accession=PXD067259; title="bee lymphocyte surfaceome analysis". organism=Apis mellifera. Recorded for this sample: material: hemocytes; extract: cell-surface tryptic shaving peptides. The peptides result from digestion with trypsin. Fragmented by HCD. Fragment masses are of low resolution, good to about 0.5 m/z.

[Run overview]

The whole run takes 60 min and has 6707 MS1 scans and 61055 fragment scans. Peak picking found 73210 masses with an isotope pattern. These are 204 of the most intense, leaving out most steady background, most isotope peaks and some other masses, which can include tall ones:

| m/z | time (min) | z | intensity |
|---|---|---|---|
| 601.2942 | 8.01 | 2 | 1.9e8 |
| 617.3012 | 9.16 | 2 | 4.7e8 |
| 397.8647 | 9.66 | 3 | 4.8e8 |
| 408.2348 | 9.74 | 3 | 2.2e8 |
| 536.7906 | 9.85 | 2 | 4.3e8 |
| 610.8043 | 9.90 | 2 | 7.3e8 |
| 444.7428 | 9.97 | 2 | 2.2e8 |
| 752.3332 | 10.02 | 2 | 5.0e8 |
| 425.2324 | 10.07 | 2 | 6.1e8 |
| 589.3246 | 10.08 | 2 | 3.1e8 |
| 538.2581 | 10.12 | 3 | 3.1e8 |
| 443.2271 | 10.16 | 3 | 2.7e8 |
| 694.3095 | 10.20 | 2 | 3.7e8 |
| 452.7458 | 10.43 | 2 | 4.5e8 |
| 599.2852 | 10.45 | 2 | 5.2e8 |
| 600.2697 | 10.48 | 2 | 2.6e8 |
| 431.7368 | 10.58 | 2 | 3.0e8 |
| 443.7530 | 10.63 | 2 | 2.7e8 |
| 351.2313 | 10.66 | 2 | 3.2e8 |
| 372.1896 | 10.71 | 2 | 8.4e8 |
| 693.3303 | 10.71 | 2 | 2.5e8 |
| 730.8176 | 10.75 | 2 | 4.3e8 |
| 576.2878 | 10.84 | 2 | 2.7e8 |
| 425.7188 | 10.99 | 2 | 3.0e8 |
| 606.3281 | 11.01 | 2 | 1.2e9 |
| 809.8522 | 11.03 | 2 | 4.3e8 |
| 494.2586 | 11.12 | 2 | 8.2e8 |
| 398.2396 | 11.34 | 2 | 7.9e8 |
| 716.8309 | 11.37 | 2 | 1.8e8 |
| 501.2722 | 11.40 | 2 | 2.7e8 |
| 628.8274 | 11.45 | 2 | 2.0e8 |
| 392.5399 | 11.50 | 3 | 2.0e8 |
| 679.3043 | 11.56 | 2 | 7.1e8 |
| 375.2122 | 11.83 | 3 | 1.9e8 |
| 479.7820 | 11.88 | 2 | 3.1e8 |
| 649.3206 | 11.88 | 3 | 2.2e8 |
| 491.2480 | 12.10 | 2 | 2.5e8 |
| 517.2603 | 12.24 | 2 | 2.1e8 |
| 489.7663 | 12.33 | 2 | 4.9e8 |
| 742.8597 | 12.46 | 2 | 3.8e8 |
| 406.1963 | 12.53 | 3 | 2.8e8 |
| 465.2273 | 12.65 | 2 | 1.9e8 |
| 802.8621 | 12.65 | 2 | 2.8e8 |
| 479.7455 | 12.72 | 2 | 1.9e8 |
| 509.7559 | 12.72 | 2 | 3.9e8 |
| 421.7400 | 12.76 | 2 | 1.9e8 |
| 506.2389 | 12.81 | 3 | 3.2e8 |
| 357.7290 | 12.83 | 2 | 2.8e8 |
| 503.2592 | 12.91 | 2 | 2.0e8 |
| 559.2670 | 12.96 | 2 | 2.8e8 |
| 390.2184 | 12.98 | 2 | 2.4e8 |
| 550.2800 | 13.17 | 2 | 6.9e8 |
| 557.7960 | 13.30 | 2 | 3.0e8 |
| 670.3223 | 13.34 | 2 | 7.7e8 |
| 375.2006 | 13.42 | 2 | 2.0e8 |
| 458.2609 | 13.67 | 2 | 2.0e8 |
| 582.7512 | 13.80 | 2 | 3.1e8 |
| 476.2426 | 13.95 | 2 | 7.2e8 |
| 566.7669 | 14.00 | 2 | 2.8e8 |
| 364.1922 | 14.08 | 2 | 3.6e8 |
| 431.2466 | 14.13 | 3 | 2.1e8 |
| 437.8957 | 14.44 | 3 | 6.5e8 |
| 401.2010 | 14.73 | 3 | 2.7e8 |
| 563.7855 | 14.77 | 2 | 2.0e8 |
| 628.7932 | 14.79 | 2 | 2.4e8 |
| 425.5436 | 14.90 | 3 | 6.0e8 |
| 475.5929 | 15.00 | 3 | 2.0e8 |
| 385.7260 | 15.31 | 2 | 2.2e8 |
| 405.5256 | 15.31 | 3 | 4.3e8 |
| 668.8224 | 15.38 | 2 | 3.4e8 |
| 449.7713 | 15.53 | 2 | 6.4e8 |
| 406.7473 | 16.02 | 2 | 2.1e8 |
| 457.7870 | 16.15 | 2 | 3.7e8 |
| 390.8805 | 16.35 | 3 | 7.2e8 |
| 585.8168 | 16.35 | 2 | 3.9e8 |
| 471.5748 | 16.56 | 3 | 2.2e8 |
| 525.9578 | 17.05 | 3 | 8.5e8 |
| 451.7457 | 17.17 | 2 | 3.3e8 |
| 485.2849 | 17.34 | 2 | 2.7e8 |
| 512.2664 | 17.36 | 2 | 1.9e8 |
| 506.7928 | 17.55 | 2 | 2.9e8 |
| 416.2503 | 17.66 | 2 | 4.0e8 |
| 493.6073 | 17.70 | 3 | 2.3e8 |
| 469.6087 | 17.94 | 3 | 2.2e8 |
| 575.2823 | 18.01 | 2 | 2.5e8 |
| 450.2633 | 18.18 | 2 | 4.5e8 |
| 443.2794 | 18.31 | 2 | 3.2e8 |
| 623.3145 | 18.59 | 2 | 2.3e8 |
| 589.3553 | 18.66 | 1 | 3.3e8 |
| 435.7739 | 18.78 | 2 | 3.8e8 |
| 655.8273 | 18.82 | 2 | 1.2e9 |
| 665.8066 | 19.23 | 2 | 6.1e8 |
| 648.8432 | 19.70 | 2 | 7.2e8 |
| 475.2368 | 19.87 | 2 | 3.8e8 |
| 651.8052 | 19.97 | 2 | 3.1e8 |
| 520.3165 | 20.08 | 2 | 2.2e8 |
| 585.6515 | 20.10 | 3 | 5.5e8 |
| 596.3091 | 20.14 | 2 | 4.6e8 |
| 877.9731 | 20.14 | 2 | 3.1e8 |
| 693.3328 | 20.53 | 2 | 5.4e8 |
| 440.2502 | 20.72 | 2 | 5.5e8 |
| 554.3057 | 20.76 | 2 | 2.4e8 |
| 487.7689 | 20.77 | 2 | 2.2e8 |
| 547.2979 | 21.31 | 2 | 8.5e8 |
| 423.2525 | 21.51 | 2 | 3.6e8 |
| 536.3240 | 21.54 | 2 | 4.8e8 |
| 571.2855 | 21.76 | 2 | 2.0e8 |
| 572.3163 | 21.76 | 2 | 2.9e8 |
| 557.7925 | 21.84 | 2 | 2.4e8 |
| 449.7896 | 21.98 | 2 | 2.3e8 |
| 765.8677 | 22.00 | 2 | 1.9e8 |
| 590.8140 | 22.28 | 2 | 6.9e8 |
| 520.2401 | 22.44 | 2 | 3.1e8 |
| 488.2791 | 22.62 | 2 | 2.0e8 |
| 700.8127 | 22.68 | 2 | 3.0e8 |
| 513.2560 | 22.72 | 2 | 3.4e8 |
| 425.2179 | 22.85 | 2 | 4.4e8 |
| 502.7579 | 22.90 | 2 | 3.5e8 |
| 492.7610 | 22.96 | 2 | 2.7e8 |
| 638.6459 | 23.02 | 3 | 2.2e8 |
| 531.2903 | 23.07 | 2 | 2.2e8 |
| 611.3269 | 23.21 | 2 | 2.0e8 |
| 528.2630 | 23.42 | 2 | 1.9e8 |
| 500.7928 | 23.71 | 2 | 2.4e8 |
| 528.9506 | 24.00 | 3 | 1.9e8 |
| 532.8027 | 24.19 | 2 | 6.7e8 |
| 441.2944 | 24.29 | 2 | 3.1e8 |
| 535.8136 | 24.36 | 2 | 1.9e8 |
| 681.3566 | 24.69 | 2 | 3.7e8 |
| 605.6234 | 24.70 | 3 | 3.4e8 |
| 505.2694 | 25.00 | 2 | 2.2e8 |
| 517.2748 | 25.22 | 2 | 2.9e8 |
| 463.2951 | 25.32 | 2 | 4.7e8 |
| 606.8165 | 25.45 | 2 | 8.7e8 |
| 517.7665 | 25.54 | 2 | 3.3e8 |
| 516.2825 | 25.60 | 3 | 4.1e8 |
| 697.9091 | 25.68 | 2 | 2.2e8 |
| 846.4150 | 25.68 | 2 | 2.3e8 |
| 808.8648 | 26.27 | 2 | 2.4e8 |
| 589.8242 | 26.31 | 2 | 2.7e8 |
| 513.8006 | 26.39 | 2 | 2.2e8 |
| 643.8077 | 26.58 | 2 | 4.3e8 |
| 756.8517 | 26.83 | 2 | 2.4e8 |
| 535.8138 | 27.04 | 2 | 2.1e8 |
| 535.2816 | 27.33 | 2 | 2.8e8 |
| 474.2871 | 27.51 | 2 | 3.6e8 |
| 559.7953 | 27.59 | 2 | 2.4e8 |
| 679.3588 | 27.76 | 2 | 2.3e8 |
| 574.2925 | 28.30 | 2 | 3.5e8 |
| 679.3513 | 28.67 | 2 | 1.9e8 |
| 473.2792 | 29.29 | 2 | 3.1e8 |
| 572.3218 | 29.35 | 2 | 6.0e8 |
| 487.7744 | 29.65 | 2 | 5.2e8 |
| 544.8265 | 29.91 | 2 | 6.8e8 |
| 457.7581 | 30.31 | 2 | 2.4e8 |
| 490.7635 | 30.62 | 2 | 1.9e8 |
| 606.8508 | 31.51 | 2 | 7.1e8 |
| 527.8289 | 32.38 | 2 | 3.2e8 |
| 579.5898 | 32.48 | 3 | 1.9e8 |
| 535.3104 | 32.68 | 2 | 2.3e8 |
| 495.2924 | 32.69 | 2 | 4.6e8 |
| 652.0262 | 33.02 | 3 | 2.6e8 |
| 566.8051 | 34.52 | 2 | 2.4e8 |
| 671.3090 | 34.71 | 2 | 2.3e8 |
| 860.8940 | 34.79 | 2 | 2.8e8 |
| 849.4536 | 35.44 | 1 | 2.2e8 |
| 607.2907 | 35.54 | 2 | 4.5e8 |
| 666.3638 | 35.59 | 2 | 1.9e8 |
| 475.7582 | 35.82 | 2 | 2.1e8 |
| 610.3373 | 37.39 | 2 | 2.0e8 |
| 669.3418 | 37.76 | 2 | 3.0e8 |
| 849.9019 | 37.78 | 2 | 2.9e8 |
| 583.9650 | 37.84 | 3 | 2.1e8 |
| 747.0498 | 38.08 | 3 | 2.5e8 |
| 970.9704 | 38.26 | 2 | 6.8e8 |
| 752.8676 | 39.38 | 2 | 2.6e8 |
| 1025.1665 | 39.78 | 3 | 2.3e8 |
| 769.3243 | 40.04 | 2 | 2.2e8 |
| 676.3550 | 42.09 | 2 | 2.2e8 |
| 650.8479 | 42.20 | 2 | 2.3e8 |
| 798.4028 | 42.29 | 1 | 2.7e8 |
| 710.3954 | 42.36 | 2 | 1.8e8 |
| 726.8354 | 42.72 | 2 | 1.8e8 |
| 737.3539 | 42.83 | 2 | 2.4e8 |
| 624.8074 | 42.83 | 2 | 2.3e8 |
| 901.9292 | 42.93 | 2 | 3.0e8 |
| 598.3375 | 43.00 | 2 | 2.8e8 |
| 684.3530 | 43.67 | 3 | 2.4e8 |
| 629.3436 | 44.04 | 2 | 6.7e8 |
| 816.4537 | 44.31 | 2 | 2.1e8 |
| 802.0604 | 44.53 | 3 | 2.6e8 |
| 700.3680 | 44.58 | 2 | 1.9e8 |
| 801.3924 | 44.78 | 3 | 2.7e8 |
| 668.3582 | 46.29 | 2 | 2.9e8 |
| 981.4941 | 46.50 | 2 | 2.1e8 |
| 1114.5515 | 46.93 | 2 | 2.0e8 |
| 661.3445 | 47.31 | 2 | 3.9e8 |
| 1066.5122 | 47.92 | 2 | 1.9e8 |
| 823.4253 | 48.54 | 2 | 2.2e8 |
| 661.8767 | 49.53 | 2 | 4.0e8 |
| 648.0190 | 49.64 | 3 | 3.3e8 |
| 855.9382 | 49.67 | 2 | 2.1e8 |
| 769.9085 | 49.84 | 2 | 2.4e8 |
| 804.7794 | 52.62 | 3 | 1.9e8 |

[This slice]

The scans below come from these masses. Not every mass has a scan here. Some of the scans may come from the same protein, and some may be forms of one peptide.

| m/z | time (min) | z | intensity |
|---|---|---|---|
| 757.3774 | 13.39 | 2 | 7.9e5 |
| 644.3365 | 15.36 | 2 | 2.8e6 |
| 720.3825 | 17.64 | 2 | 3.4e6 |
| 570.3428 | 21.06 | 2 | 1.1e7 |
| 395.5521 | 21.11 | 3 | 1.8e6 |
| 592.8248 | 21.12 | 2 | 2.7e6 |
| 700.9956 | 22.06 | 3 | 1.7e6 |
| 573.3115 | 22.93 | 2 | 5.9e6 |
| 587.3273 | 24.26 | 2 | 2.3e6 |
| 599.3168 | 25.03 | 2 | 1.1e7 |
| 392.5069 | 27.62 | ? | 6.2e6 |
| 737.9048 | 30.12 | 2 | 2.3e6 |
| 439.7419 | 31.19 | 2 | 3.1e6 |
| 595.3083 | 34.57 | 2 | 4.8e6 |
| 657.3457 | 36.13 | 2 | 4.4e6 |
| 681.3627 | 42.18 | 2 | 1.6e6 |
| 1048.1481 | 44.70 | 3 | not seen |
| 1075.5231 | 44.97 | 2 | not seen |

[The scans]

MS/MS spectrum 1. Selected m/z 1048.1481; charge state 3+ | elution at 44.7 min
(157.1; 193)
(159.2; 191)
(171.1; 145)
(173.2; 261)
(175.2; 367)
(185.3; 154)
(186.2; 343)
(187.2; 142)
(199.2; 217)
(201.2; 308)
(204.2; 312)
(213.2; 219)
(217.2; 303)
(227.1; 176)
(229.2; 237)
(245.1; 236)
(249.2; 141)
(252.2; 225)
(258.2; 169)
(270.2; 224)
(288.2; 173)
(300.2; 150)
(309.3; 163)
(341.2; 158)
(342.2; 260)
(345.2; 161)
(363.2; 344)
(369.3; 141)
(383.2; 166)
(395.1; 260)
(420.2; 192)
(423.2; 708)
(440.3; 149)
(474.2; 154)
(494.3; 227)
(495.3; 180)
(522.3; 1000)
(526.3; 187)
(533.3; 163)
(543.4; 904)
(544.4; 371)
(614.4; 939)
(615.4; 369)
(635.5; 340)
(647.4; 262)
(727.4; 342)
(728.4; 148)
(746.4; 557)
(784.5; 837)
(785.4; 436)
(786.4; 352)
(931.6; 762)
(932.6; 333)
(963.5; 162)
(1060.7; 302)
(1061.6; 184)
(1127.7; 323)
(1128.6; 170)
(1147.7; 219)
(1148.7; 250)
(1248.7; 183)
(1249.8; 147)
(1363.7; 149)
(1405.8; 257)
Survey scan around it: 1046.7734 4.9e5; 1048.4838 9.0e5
Peak labels: {"175.2": "y1 +R", "345.2": "y3 +GI", "543.4": "y5 +PT", "614.4": "y6 +A", "727.4": "y7 +I", "784.5": "y8 +G", "931.6": "y9 +F", "1060.7": "y10 +E", "1147.7": "y11 +S", "1248.7": "y12 +T", "1363.7": "y13 +D", "201.2": "b2 +AE", "1127.7": "b10", "1405.8": "b12 +FM", "157.1": "y1-H2O", "526.3": "y5-NH3", "383.2": "b4-H2O", "173.2": "y3(2+) or a2", "270.2": "b3-H2O or y2-H2O", "288.2": "b3 or y2", "544.4": "y5 M+1", "615.4": "y6 M+1", "728.4": "y7 M+1", "785.4": "y8 M+1", "932.6": "y9 M+1", "1061.6": "y10 M+1", "1128.6": "b10 M+1", "1249.8": "y12 M+1"}
Best hit: AESITQRPEDFMDEEDTSEFGIAPTGIR via the M+1 peak, 99%
From: G patch domain-containing protein 1 homolog (LOC552172, A0A7M7RCX0)

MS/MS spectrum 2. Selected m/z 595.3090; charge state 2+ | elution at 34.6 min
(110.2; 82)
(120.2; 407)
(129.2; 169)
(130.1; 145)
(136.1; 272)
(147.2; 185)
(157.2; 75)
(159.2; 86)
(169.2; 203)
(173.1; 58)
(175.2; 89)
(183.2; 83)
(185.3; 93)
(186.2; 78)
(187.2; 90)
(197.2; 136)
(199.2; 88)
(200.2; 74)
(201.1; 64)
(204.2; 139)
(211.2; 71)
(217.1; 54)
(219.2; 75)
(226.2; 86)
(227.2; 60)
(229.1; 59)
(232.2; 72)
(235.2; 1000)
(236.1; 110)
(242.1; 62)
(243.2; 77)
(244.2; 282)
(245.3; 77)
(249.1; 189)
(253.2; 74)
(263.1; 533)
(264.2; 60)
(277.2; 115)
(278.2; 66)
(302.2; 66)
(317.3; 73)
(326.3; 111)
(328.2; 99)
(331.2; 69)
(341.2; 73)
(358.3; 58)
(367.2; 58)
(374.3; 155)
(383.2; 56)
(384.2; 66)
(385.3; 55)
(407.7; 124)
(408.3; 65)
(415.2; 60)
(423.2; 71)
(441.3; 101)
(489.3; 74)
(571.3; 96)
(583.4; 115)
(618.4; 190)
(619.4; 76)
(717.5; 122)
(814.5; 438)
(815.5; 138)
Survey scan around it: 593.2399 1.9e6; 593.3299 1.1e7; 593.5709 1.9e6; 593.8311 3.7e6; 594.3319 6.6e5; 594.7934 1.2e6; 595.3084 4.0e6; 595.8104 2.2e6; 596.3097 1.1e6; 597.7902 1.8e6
Peak labels: {"147.2": "y1 +K", "204.2": "y2 +G", "317.3": "y3 +L", "374.3": "y4 +G", "489.3": "y5 +D", "618.4": "y6 +E", "717.5": "y7 +V", "814.5": "y8 +P", "263.1": "b2 +DF", "129.2": "y1-H2O", "187.2": "y2-NH3", "358.3": "b3-H2O", "235.2": "a2", "120.2": "imm. F", "619.4": "y6 M+1", "815.5": "y8 M+1"}
Best hit: DFLPVEDGLGK, 99%
From: Haloacid dehalogenase-like hydrolase domain-containing 5 (410690, A0A7M7R6L4)

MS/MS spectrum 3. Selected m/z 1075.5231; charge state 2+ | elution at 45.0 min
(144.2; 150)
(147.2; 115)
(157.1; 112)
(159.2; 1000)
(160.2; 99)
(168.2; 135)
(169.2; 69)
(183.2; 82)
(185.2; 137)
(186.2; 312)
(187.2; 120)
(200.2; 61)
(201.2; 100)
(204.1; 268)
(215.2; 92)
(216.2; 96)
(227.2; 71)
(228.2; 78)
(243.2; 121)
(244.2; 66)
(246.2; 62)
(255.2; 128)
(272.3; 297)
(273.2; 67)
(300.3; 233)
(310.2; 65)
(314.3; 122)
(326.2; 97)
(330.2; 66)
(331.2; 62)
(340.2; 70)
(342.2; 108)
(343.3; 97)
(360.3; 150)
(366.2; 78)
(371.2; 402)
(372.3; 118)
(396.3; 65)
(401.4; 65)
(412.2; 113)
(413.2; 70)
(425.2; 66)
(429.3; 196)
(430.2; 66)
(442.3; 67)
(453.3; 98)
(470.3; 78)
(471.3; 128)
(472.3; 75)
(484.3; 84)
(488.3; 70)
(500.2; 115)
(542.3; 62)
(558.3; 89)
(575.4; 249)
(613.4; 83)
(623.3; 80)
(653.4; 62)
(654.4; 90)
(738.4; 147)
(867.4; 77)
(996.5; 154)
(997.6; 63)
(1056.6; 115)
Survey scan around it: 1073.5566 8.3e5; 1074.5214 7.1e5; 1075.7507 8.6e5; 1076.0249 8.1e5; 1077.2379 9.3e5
Peak labels: {"147.2": "y1 +K", "246.2": "y2 +V", "360.3": "y3 +N", "488.3": "y4 +Q", "575.4": "y5 +S", "738.4": "y6 +Y", "867.4": "y7 +E", "996.5": "y8 +E", "185.2": "b2 +AI", "371.2": "b3 +W", "484.3": "b4 +L", "613.4": "b5 +E", "228.2": "y2-H2O", "342.2": "y3-H2O", "470.3": "y4-H2O", "471.3": "y4-NH3", "558.3": "y5-NH3", "157.1": "a2", "159.2": "imm. W", "372.3": "b3 M+1", "997.6": "y8 M+1"}
Best hit: AIWLEAENNIEEYSQNVK, 99%
From: Protein RCC2 homolog (LOC409433, A0A7M7MNE4)

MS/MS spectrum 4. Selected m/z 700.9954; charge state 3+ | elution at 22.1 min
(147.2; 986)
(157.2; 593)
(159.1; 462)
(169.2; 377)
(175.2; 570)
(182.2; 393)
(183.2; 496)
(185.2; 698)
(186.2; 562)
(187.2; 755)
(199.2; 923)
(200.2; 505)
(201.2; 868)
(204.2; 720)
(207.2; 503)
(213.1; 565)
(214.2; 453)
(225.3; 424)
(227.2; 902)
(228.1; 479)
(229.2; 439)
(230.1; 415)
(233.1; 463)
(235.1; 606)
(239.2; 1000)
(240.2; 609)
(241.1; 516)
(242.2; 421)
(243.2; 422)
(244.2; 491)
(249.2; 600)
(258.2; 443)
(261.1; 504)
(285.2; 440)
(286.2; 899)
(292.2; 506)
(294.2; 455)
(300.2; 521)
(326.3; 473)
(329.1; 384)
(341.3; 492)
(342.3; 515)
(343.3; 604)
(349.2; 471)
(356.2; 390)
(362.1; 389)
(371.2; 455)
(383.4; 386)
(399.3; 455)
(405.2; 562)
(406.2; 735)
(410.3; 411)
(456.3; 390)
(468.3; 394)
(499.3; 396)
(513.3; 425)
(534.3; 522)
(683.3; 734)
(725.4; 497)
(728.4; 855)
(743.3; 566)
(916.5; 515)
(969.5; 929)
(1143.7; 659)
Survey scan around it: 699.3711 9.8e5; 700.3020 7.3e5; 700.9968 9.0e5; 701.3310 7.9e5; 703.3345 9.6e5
Peak labels: {"147.2": "y1 +K", "204.2": "y2 +G", "534.3": "y5 +NTD", "728.4": "y7 +GH", "969.5": "y10 +GAL", "183.2": "b4(2+)", "300.2": "b6(2+) +SF", "743.3": "b8 +GS"}
Best hit: GGLHSFGSPEYGALGHNTDGK, 99%
From: Protein RCC2 homolog (LOC409433, A0A7M7MNE4)

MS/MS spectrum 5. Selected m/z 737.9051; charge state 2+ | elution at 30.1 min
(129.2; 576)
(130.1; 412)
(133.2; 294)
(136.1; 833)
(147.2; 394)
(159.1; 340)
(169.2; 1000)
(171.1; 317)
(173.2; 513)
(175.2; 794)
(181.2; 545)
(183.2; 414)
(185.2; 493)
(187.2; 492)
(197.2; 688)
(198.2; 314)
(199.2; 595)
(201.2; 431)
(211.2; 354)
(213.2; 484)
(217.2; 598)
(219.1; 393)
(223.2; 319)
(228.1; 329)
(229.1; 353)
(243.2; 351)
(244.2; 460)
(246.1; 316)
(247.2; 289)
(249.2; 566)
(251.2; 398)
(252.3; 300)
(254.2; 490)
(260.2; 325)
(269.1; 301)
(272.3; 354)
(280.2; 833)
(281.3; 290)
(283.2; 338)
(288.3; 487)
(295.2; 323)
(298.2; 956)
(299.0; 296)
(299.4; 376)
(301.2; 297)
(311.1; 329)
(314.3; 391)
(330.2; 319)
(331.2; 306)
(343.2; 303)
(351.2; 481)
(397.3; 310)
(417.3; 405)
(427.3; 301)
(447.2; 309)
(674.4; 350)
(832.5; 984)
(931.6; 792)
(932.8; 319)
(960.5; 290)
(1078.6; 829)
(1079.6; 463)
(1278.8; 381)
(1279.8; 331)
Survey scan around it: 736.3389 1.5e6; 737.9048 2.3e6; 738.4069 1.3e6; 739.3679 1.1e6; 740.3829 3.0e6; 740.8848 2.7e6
Peak labels: {"175.2": "y1 +R", "288.3": "y2 +L", "832.5": "y8", "931.6": "y9 +V", "1078.6": "y10 +F", "1278.8": "y12 +TV", "197.2": "b2 +VP", "298.2": "b3 +T", "397.3": "b4 +V", "280.2": "b3-H2O", "169.2": "a2", "932.8": "y9 M+1", "1079.6": "y10 M+1", "1279.8": "y12 M+1"}
Best hit: VPTVFVTNSGNALR, 99%
From: Haloacid dehalogenase-like hydrolase domain-containing 5 (410690, A0A7M7R6L4)

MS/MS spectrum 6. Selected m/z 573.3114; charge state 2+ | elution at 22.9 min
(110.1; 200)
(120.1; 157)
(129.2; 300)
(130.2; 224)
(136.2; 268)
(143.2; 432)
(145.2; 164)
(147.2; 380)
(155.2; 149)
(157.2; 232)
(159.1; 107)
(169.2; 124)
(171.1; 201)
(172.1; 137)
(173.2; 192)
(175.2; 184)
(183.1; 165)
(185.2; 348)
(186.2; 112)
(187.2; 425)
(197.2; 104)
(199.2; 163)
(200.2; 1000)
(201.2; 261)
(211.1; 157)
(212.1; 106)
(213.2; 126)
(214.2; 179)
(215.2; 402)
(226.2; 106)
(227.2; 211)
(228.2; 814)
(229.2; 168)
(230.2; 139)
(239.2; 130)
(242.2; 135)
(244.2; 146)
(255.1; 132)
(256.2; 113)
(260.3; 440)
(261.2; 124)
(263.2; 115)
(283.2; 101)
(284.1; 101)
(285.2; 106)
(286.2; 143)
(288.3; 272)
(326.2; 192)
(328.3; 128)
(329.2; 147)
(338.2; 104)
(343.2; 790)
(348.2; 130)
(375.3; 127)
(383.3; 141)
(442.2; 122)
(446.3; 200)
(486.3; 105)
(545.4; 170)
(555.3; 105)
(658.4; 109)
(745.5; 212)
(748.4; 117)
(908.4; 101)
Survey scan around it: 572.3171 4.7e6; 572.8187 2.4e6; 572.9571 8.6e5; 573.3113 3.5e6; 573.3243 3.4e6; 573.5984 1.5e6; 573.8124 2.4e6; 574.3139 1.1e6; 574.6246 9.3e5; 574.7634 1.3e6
Peak labels: {"147.2": "y1 +K", "260.3": "y2 +L", "375.3": "y3 +D", "446.3": "y4 +A", "545.4": "y5 +V", "658.4": "y6 +L", "745.5": "y7 +S", "172.1": "b2 +NG", "129.2": "y1-H2O", "242.2": "y2-H2O", "155.2": "b2-NH3", "255.1": "b3-H2O", "383.3": "b4-H2O"}
Best hit: NGTQSLVADLK, 90%
From: Protein SEC13 homolog (410030, A0A7M7GVY5)

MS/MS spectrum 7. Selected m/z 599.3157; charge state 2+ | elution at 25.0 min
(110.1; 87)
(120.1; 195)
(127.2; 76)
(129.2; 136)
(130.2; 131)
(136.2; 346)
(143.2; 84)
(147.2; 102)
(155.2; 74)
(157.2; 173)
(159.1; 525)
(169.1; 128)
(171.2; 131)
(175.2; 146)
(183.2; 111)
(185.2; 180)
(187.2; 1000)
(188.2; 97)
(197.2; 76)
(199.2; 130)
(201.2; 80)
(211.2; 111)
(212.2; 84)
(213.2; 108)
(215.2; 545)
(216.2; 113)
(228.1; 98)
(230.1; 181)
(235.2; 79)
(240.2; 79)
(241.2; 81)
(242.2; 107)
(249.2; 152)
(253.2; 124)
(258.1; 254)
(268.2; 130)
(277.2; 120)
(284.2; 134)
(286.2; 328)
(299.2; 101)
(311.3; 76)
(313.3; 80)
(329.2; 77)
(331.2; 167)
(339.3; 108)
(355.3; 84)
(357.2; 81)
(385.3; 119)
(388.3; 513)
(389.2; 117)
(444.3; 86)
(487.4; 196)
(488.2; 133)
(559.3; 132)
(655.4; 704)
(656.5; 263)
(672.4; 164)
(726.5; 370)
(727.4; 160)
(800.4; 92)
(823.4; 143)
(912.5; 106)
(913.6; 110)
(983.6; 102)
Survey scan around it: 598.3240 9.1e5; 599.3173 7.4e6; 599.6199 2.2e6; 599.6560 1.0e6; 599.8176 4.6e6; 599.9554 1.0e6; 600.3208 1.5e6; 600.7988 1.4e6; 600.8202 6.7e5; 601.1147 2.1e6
Peak labels: {"147.2": "y1 +K", "331.2": "y3 +PS", "388.3": "y4 +G", "487.4": "y5 +V", "655.4": "y7 +PA", "726.5": "y8 +A", "912.5": "y9 +W", "983.6": "y10 +A", "215.2": "b2 +DV", "286.2": "b3 +A", "129.2": "y1-H2O", "313.3": "y3-H2O", "197.2": "b2-H2O", "268.2": "b3-H2O", "187.2": "a2", "258.1": "a3", "444.3": "a4", "159.1": "imm. W", "389.2": "y4 M+1", "656.5": "y7 M+1", "727.4": "y8 M+1"}
Best hit: DVAWAPAVGPSK, 99%
From: Protein SEC13 homolog (410030, A0A7M7GVY5)

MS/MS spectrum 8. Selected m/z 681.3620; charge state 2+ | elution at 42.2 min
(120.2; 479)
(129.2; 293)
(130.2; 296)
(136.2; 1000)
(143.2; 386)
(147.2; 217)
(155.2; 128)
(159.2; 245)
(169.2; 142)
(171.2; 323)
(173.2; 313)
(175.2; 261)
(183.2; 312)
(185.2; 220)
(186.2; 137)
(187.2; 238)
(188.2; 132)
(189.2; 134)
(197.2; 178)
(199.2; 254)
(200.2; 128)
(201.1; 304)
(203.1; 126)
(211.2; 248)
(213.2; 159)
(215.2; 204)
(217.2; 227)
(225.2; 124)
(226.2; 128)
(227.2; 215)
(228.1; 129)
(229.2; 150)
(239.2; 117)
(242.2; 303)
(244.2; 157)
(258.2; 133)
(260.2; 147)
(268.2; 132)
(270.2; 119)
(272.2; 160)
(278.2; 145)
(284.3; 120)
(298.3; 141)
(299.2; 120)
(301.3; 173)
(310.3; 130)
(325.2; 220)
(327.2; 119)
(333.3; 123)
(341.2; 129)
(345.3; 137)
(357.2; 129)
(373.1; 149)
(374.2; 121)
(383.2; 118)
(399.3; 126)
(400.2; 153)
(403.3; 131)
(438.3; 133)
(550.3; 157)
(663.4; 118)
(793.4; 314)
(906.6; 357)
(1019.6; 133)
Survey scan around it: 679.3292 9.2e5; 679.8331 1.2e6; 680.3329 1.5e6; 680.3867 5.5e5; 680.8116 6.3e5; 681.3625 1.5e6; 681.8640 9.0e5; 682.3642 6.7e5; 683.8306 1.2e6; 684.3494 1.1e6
Peak labels: {"175.2": "y1 +R", "403.3": "y3 +NN", "550.3": "y4 +F", "793.4": "y6 +NE", "906.6": "y7 +I", "1019.6": "y8 +L", "171.2": "b2 +GI", "242.2": "b3 +A", "272.2": "y2-NH3", "325.2": "b4-H2O", "438.3": "b5-H2O", "143.2": "a2", "120.2": "imm. F"}
Best hit: GIATLINEFNNR, 99%
From: Sodium-independent sulfate anion transporter isoform X1 (410507, A0A7M7R7Q9)

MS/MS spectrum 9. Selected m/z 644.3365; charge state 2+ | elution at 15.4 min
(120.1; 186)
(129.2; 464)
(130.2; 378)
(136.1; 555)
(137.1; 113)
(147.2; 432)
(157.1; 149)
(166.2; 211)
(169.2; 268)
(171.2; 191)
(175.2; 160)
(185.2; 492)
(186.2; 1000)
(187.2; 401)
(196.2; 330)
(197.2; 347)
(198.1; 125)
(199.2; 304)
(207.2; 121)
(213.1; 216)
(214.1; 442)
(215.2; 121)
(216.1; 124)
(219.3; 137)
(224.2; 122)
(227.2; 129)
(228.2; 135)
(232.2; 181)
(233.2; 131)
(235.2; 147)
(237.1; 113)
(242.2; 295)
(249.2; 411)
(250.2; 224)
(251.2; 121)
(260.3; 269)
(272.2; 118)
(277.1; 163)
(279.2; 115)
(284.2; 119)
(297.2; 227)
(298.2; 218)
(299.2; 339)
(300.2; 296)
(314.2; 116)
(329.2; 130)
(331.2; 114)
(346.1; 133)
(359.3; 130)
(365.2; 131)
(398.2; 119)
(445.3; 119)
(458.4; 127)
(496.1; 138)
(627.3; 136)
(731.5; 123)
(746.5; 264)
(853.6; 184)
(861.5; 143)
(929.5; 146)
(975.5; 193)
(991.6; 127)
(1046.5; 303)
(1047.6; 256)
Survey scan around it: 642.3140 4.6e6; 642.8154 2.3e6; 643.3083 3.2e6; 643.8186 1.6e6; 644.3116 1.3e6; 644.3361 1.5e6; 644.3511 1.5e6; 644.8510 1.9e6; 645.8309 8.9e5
Peak labels: {"175.2": "y1 +R", "232.2": "y2 +G", "331.2": "y3 +V", "445.3": "y4 +N", "746.5": "y7 +SLT", "861.5": "y8 +D", "975.5": "y9 +N", "1046.5": "y10 +A", "242.2": "b2 +QI", "157.1": "y1-H2O", "314.2": "y3-NH3", "224.2": "b2-H2O", "214.1": "a2", "1047.6": "y10 M+1"}
Best hit: QIANDSLTNVGR, 90%
From: Delta-1-pyrroline-5-carboxylate synthase (LOC412948, A0A7M7MWC8)

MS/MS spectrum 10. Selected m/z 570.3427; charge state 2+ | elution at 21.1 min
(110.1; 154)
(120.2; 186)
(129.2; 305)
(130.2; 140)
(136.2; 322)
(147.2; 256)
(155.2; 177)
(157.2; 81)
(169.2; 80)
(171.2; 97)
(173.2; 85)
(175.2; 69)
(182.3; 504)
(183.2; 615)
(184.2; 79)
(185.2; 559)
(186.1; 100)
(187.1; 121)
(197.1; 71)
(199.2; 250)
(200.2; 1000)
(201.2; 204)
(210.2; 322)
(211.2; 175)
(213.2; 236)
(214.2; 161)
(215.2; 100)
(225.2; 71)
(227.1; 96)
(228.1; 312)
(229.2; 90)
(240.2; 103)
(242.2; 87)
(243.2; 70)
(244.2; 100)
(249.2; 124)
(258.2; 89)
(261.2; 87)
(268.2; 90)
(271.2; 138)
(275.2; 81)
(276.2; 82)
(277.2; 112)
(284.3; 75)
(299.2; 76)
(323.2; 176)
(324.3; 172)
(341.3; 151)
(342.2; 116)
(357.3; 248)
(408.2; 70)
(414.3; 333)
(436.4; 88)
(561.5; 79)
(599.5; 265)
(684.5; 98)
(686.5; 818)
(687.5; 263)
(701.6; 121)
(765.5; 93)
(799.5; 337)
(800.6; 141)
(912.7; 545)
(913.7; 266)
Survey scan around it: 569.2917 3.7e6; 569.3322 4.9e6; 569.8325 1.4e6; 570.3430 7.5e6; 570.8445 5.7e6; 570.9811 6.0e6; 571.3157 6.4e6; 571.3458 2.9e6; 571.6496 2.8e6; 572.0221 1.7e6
Peak labels: {"147.2": "y1 +K", "357.3": "y3 +PI", "414.3": "y4 +G", "599.5": "y6 +GQ", "686.5": "y7 +S", "799.5": "y8 +I", "912.7": "y9 +L", "228.1": "b2 +QV", "341.3": "b3 +L", "129.2": "y1-H2O", "242.2": "y2-H2O", "210.2": "b2-H2O", "323.2": "b3-H2O", "436.4": "b4-H2O", "765.5": "b8-H2O", "200.2": "a2", "561.5": "p-H2O(2+)", "687.5": "y7 M+1", "800.6": "y8 M+1", "913.7": "y9 M+1"}
Best hit: QVLISGQGPIK, 99%
From: Haloacid dehalogenase-like hydrolase domain-containing 5 (410690, A0A7M7R6L4)

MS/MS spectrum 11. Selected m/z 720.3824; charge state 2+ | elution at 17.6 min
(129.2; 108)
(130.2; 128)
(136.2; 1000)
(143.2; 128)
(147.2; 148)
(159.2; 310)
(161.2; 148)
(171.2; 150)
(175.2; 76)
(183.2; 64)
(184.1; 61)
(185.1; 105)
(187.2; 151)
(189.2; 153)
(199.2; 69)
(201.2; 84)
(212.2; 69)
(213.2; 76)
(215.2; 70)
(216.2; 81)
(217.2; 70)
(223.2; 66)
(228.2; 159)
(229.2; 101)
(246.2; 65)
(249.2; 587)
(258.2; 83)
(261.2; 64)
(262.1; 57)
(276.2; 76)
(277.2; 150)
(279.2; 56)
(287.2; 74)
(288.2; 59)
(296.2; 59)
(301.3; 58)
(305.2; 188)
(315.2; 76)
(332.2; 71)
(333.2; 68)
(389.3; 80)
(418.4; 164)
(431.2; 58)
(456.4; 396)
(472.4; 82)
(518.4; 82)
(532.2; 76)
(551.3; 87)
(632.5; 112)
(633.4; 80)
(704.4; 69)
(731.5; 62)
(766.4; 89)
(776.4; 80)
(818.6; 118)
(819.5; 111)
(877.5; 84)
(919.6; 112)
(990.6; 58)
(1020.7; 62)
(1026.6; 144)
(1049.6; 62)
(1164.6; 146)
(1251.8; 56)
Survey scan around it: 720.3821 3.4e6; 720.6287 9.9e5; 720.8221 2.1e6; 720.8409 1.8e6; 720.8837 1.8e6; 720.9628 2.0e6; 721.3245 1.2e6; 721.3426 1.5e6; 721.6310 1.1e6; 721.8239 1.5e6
Peak labels: {"147.2": "y1 +K", "305.2": "y3 +GT", "418.4": "y4 +I", "632.5": "y6 +TI", "731.5": "y7 +V", "818.6": "y8 +S", "919.6": "y9 +T", "1020.7": "y10 +T", "1251.8": "y13 +GSS", "189.2": "b2 +ST", "246.2": "b3 +G", "333.2": "b4 +S", "129.2": "y1-H2O", "130.2": "y1-NH3", "287.2": "y3-H2O", "171.2": "b2-H2O", "228.2": "b3-H2O", "315.2": "b4-H2O", "161.2": "a2"}
Best hit: STGSSTTSVTIIGTK, 99%
From: RNA helicase (411450, A0A7M7R7W7)

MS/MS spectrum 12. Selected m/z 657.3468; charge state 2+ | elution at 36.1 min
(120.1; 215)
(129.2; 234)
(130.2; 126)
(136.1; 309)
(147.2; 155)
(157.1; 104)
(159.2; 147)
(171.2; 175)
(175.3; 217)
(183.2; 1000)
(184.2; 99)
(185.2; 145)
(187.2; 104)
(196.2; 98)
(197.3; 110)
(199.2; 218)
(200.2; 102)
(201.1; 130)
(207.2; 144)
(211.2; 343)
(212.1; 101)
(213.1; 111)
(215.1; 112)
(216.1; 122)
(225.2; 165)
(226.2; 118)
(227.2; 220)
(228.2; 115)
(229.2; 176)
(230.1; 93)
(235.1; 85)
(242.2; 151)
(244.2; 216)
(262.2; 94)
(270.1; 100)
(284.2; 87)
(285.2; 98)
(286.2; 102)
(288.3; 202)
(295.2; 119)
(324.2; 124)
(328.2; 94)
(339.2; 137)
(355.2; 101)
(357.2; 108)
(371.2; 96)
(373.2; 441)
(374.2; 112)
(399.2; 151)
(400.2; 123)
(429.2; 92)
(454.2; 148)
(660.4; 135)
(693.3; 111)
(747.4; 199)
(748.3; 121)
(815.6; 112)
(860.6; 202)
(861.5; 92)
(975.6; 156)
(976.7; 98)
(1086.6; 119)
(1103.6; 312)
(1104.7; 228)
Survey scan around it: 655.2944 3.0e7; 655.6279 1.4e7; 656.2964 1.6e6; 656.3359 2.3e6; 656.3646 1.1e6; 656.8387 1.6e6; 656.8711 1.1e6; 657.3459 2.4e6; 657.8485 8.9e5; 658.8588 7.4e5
Peak labels: {"175.3": "y1 +R", "288.3": "y2 +I", "660.4": "y5 +GWE", "747.4": "y6 +S", "860.6": "y7 +L", "975.6": "y8 +D", "1103.6": "y9 +Q", "211.2": "b2 +PI", "339.2": "b3 +Q", "454.2": "b4 +D", "157.1": "y1-H2O", "1086.6": "y9-NH3", "183.2": "a2", "159.2": "imm. W", "748.3": "y6 M+1", "861.5": "y7 M+1", "976.7": "y8 M+1", "1104.7": "y9 M+1"}
Best hit: PIQDLSGWEIR, 99%
From: Protein RCC2 homolog (LOC409433, A0A7M7MNE4)

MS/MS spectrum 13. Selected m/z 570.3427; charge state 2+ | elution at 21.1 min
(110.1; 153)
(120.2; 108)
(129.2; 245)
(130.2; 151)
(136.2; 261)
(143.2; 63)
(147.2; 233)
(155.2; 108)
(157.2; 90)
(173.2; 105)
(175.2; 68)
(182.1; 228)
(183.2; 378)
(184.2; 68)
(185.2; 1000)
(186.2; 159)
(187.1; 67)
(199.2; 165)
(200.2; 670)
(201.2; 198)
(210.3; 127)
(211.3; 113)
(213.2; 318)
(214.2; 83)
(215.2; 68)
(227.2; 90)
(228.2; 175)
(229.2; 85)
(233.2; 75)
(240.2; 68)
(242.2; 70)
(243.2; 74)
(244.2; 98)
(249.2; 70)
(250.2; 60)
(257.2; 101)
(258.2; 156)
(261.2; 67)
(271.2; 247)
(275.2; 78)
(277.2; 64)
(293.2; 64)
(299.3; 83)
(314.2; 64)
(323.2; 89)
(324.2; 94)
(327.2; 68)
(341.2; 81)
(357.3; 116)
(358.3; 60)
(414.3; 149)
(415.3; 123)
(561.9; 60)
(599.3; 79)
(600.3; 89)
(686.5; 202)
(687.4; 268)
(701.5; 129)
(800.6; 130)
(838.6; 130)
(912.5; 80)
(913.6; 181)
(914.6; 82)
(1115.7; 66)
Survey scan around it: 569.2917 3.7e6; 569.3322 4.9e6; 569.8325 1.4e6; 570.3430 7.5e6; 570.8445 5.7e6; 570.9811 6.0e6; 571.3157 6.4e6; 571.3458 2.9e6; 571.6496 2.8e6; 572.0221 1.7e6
Same precursor as scan 10 and at about the same time. Shared peaks include that scan's b2, b3, y1, y3, y4, y6, y7 and y9.
Peak labels: {"147.2": "y1 +K", "357.3": "y3 +PI", "414.3": "y4 +G", "599.3": "y6 +GQ", "686.5": "y7 +S", "912.5": "y9 +LI", "228.2": "b2 +QV", "341.2": "b3 +L", "129.2": "y1-H2O", "242.2": "y2-H2O", "243.2": "y2-NH3", "210.3": "b2-H2O", "323.2": "b3-H2O", "324.2": "b3-NH3", "200.2": "a2"}
Best hit: QVLISGQGPIK, 99%
From: Haloacid dehalogenase-like hydrolase domain-containing 5 (410690, A0A7M7R6L4)

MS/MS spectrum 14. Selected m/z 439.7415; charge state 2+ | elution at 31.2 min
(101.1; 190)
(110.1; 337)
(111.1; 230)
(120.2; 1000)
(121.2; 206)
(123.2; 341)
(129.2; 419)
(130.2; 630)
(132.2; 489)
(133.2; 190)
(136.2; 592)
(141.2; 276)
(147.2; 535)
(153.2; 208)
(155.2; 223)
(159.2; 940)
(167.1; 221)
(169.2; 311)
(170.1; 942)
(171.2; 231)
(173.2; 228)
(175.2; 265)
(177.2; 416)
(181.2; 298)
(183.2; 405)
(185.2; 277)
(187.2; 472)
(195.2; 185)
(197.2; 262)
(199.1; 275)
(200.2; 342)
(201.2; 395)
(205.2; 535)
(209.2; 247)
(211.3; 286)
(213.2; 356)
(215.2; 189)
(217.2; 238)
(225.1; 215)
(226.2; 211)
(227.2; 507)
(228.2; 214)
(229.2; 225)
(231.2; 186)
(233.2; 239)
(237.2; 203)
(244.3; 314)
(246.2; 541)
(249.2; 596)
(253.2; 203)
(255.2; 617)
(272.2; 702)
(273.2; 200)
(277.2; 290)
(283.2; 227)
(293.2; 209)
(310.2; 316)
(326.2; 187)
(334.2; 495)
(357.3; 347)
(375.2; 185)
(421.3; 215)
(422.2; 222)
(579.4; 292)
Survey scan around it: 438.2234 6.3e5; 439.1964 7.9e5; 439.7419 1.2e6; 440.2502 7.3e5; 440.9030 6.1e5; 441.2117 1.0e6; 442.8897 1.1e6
Peak labels: {"147.2": "y1 +K", "246.2": "y2 +V", "375.2": "y3 +E", "579.4": "y5 +GF", "357.3": "b3 +WIG", "129.2": "y1-H2O", "272.2": "a2", "120.2": "imm. F"}
Best hit: WIGFEVK, 90%
From: Haloacid dehalogenase-like hydrolase domain-containing 5 (410690, A0A7M7R6L4)

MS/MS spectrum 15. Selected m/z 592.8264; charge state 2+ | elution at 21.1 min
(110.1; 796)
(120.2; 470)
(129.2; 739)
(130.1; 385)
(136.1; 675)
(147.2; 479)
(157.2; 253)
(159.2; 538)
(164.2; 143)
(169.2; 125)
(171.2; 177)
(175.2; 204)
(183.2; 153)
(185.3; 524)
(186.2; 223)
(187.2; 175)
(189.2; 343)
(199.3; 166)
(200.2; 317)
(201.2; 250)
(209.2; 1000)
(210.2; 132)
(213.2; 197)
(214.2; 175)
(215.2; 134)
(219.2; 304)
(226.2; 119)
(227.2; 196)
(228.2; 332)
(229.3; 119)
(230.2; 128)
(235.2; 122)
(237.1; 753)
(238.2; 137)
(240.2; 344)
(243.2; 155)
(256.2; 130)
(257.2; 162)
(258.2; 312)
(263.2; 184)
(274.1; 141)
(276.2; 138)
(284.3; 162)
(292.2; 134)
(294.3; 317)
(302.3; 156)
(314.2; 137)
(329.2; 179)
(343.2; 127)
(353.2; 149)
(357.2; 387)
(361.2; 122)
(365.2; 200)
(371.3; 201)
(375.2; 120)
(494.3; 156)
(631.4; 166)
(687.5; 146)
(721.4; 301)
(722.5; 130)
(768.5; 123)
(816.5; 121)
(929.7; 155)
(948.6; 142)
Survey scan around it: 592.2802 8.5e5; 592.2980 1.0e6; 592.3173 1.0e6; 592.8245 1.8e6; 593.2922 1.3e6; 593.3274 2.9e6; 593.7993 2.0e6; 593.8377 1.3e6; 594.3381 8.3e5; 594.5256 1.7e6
Peak labels: {"147.2": "y1 +K", "294.3": "y2 +F", "365.2": "y3 +A", "948.6": "y9", "237.1": "b2 +HV", "494.3": "b5 +GEA", "721.4": "b7 +IN", "129.2": "y1-H2O", "219.2": "b2-H2O", "209.2": "a2", "276.2": "b3-H2O or y2-H2O", "120.2": "imm. F", "722.5": "b7 M+1"}
Best hit: HVGEAINVAFK, 99%
From: Haloacid dehalogenase-like hydrolase domain-containing 5 (410690, A0A7M7R6L4)

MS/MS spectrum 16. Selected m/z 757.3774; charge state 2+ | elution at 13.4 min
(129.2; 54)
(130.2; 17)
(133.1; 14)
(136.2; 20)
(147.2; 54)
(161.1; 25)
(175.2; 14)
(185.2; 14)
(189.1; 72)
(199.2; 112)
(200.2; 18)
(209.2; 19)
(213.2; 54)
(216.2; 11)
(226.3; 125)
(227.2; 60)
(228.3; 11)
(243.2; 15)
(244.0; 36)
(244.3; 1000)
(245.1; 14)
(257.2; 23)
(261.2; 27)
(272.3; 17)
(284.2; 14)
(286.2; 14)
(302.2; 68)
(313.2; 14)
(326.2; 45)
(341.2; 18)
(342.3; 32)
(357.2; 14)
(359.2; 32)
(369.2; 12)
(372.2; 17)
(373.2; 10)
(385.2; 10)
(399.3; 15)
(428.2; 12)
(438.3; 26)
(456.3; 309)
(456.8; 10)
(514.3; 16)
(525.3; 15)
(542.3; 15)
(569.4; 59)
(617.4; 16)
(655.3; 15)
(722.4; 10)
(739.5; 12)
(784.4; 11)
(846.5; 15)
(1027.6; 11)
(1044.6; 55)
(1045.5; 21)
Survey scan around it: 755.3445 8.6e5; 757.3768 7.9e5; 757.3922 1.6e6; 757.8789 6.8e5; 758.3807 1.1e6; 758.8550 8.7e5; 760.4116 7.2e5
Peak labels: {"147.2": "y1 +K", "261.2": "y2 +N", "1044.6": "y9", "227.2": "b2 +LI", "342.3": "b3 +D", "129.2": "y1-H2O", "244.3": "y2-NH3", "199.2": "a2", "1045.5": "y9 M+1"}
Best hit: LIDQPTNDNIENK, 99%
From: G patch domain-containing protein 1 homolog (LOC552172, A0A7M7RCX0)

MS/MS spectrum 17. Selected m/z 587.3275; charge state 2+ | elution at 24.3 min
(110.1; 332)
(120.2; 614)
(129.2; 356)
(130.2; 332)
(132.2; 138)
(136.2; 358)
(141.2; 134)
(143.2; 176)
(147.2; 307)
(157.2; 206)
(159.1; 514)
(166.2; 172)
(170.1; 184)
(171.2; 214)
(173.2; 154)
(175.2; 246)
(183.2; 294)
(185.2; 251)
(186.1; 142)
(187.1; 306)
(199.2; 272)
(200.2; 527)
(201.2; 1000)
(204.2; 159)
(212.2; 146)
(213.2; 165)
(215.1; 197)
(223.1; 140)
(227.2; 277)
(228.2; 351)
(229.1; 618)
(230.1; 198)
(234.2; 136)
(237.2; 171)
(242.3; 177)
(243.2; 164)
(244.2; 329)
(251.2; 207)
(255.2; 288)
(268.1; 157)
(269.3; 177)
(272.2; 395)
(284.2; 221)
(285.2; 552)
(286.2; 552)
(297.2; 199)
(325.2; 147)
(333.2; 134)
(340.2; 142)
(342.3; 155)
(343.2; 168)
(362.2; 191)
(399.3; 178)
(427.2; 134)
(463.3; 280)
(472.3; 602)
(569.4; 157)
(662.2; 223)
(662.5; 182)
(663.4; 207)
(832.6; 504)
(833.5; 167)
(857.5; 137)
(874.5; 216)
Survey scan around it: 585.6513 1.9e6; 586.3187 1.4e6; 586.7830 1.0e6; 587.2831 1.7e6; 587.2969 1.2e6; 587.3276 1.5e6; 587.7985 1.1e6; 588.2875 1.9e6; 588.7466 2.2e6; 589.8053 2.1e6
Peak labels: {"147.2": "y1 +K", "204.2": "y2 +G", "362.2": "y4 +GT", "463.3": "y5 +T", "662.2": "y7 +AQ", "832.6": "y9 +GI", "229.1": "b2 +DL", "342.3": "b3 +I", "399.3": "b4 +G", "129.2": "y1-H2O", "201.2": "a2", "833.5": "y9 M+1"}
Best hit: DLIGIAQTGTGK, 99%
From: RNA helicase (411450, A0A7M7R7W7)

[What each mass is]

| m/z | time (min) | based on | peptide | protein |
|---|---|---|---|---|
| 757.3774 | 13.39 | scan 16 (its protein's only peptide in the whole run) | LIDQPTNDNIENK | G patch domain-containing protein 1 homolog (A0A7M7RCX0) (rests on one peptide) |
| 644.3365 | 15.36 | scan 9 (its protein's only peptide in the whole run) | QIANDSLTNVGR | Delta-1-pyrroline-5-carboxylate synthase (A0A7M7MWC8) (rests on one peptide) |
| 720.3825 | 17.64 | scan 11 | STGSSTTSVTIIGTK | RNA helicase (A0A7M7R7W7) |
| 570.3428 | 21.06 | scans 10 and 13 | QVLISGQGPIK | Haloacid dehalogenase-like hydrolase domain-containing 5 (A0A7M7R6L4) |
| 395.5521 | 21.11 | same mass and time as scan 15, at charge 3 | HVGEAINVAFK | Haloacid dehalogenase-like hydrolase domain-containing 5 (A0A7M7R6L4) |
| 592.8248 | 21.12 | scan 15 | HVGEAINVAFK | Haloacid dehalogenase-like hydrolase domain-containing 5 (A0A7M7R6L4) |
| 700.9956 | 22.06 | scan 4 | GGLHSFGSPEYGALGHNTDGK | Protein RCC2 homolog (A0A7M7MNE4) |
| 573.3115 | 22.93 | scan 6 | NGTQSLVADLK | Protein SEC13 homolog (A0A7M7GVY5) |
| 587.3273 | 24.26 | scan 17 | DLIGIAQTGTGK | RNA helicase (A0A7M7R7W7) |
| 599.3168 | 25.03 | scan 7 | DVAWAPAVGPSK | Protein SEC13 homolog (A0A7M7GVY5) |
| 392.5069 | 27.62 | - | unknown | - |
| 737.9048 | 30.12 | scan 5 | VPTVFVTNSGNALR | Haloacid dehalogenase-like hydrolase domain-containing 5 (A0A7M7R6L4) |
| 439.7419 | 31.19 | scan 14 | WIGFEVK | Haloacid dehalogenase-like hydrolase domain-containing 5 (A0A7M7R6L4) |
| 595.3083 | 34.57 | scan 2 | DFLPVEDGLGK | Haloacid dehalogenase-like hydrolase domain-containing 5 (A0A7M7R6L4) |
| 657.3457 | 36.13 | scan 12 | PIQDLSGWEIR | Protein RCC2 homolog (A0A7M7MNE4) |
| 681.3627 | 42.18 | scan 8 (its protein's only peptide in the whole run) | GIATLINEFNNR | Sodium-independent sulfate anion transporter isoform X1 (A0A7M7R7Q9) (rests on one peptide) |
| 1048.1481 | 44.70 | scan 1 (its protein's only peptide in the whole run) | AESITQRPEDFMDEEDTSEFGIAPTGIR via the M+1 peak | G patch domain-containing protein 1 homolog (A0A7M7RCX0) (rests on one peptide) |
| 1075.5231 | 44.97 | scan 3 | AIWLEAENNIEEYSQNVK | Protein RCC2 homolog (A0A7M7MNE4) |

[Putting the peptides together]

- Scans 1 and 16: 2 peptides of G patch domain-containing protein 1 homolog (LOC552172, A0A7M7RCX0). These scans cover residues 81-108 and 550-562 of its 952 residues.
- Scans 2, 5, 10, 13, 14 and 15: 5 peptides of Haloacid dehalogenase-like hydrolase domain-containing 5 (410690, A0A7M7R6L4). These scans cover residues 63-76, 86-92, 113-123, 362-372 and 379-389 of its 394 residues.
- Scans 3, 4 and 12: 3 peptides of Protein RCC2 homolog (LOC409433, A0A7M7MNE4). These scans cover residues 89-106, 384-404 and 534-544 of its 629 residues.
- Scans 6 and 7: 2 peptides of Protein SEC13 homolog (410030, A0A7M7GVY5). These scans cover residues 44-54 and 212-223 of its 311 residues.
- Scans 11 and 17: 2 peptides of RNA helicase (411450, A0A7M7R7W7). These scans cover residues 79-93 and 253-264 of its 626 residues.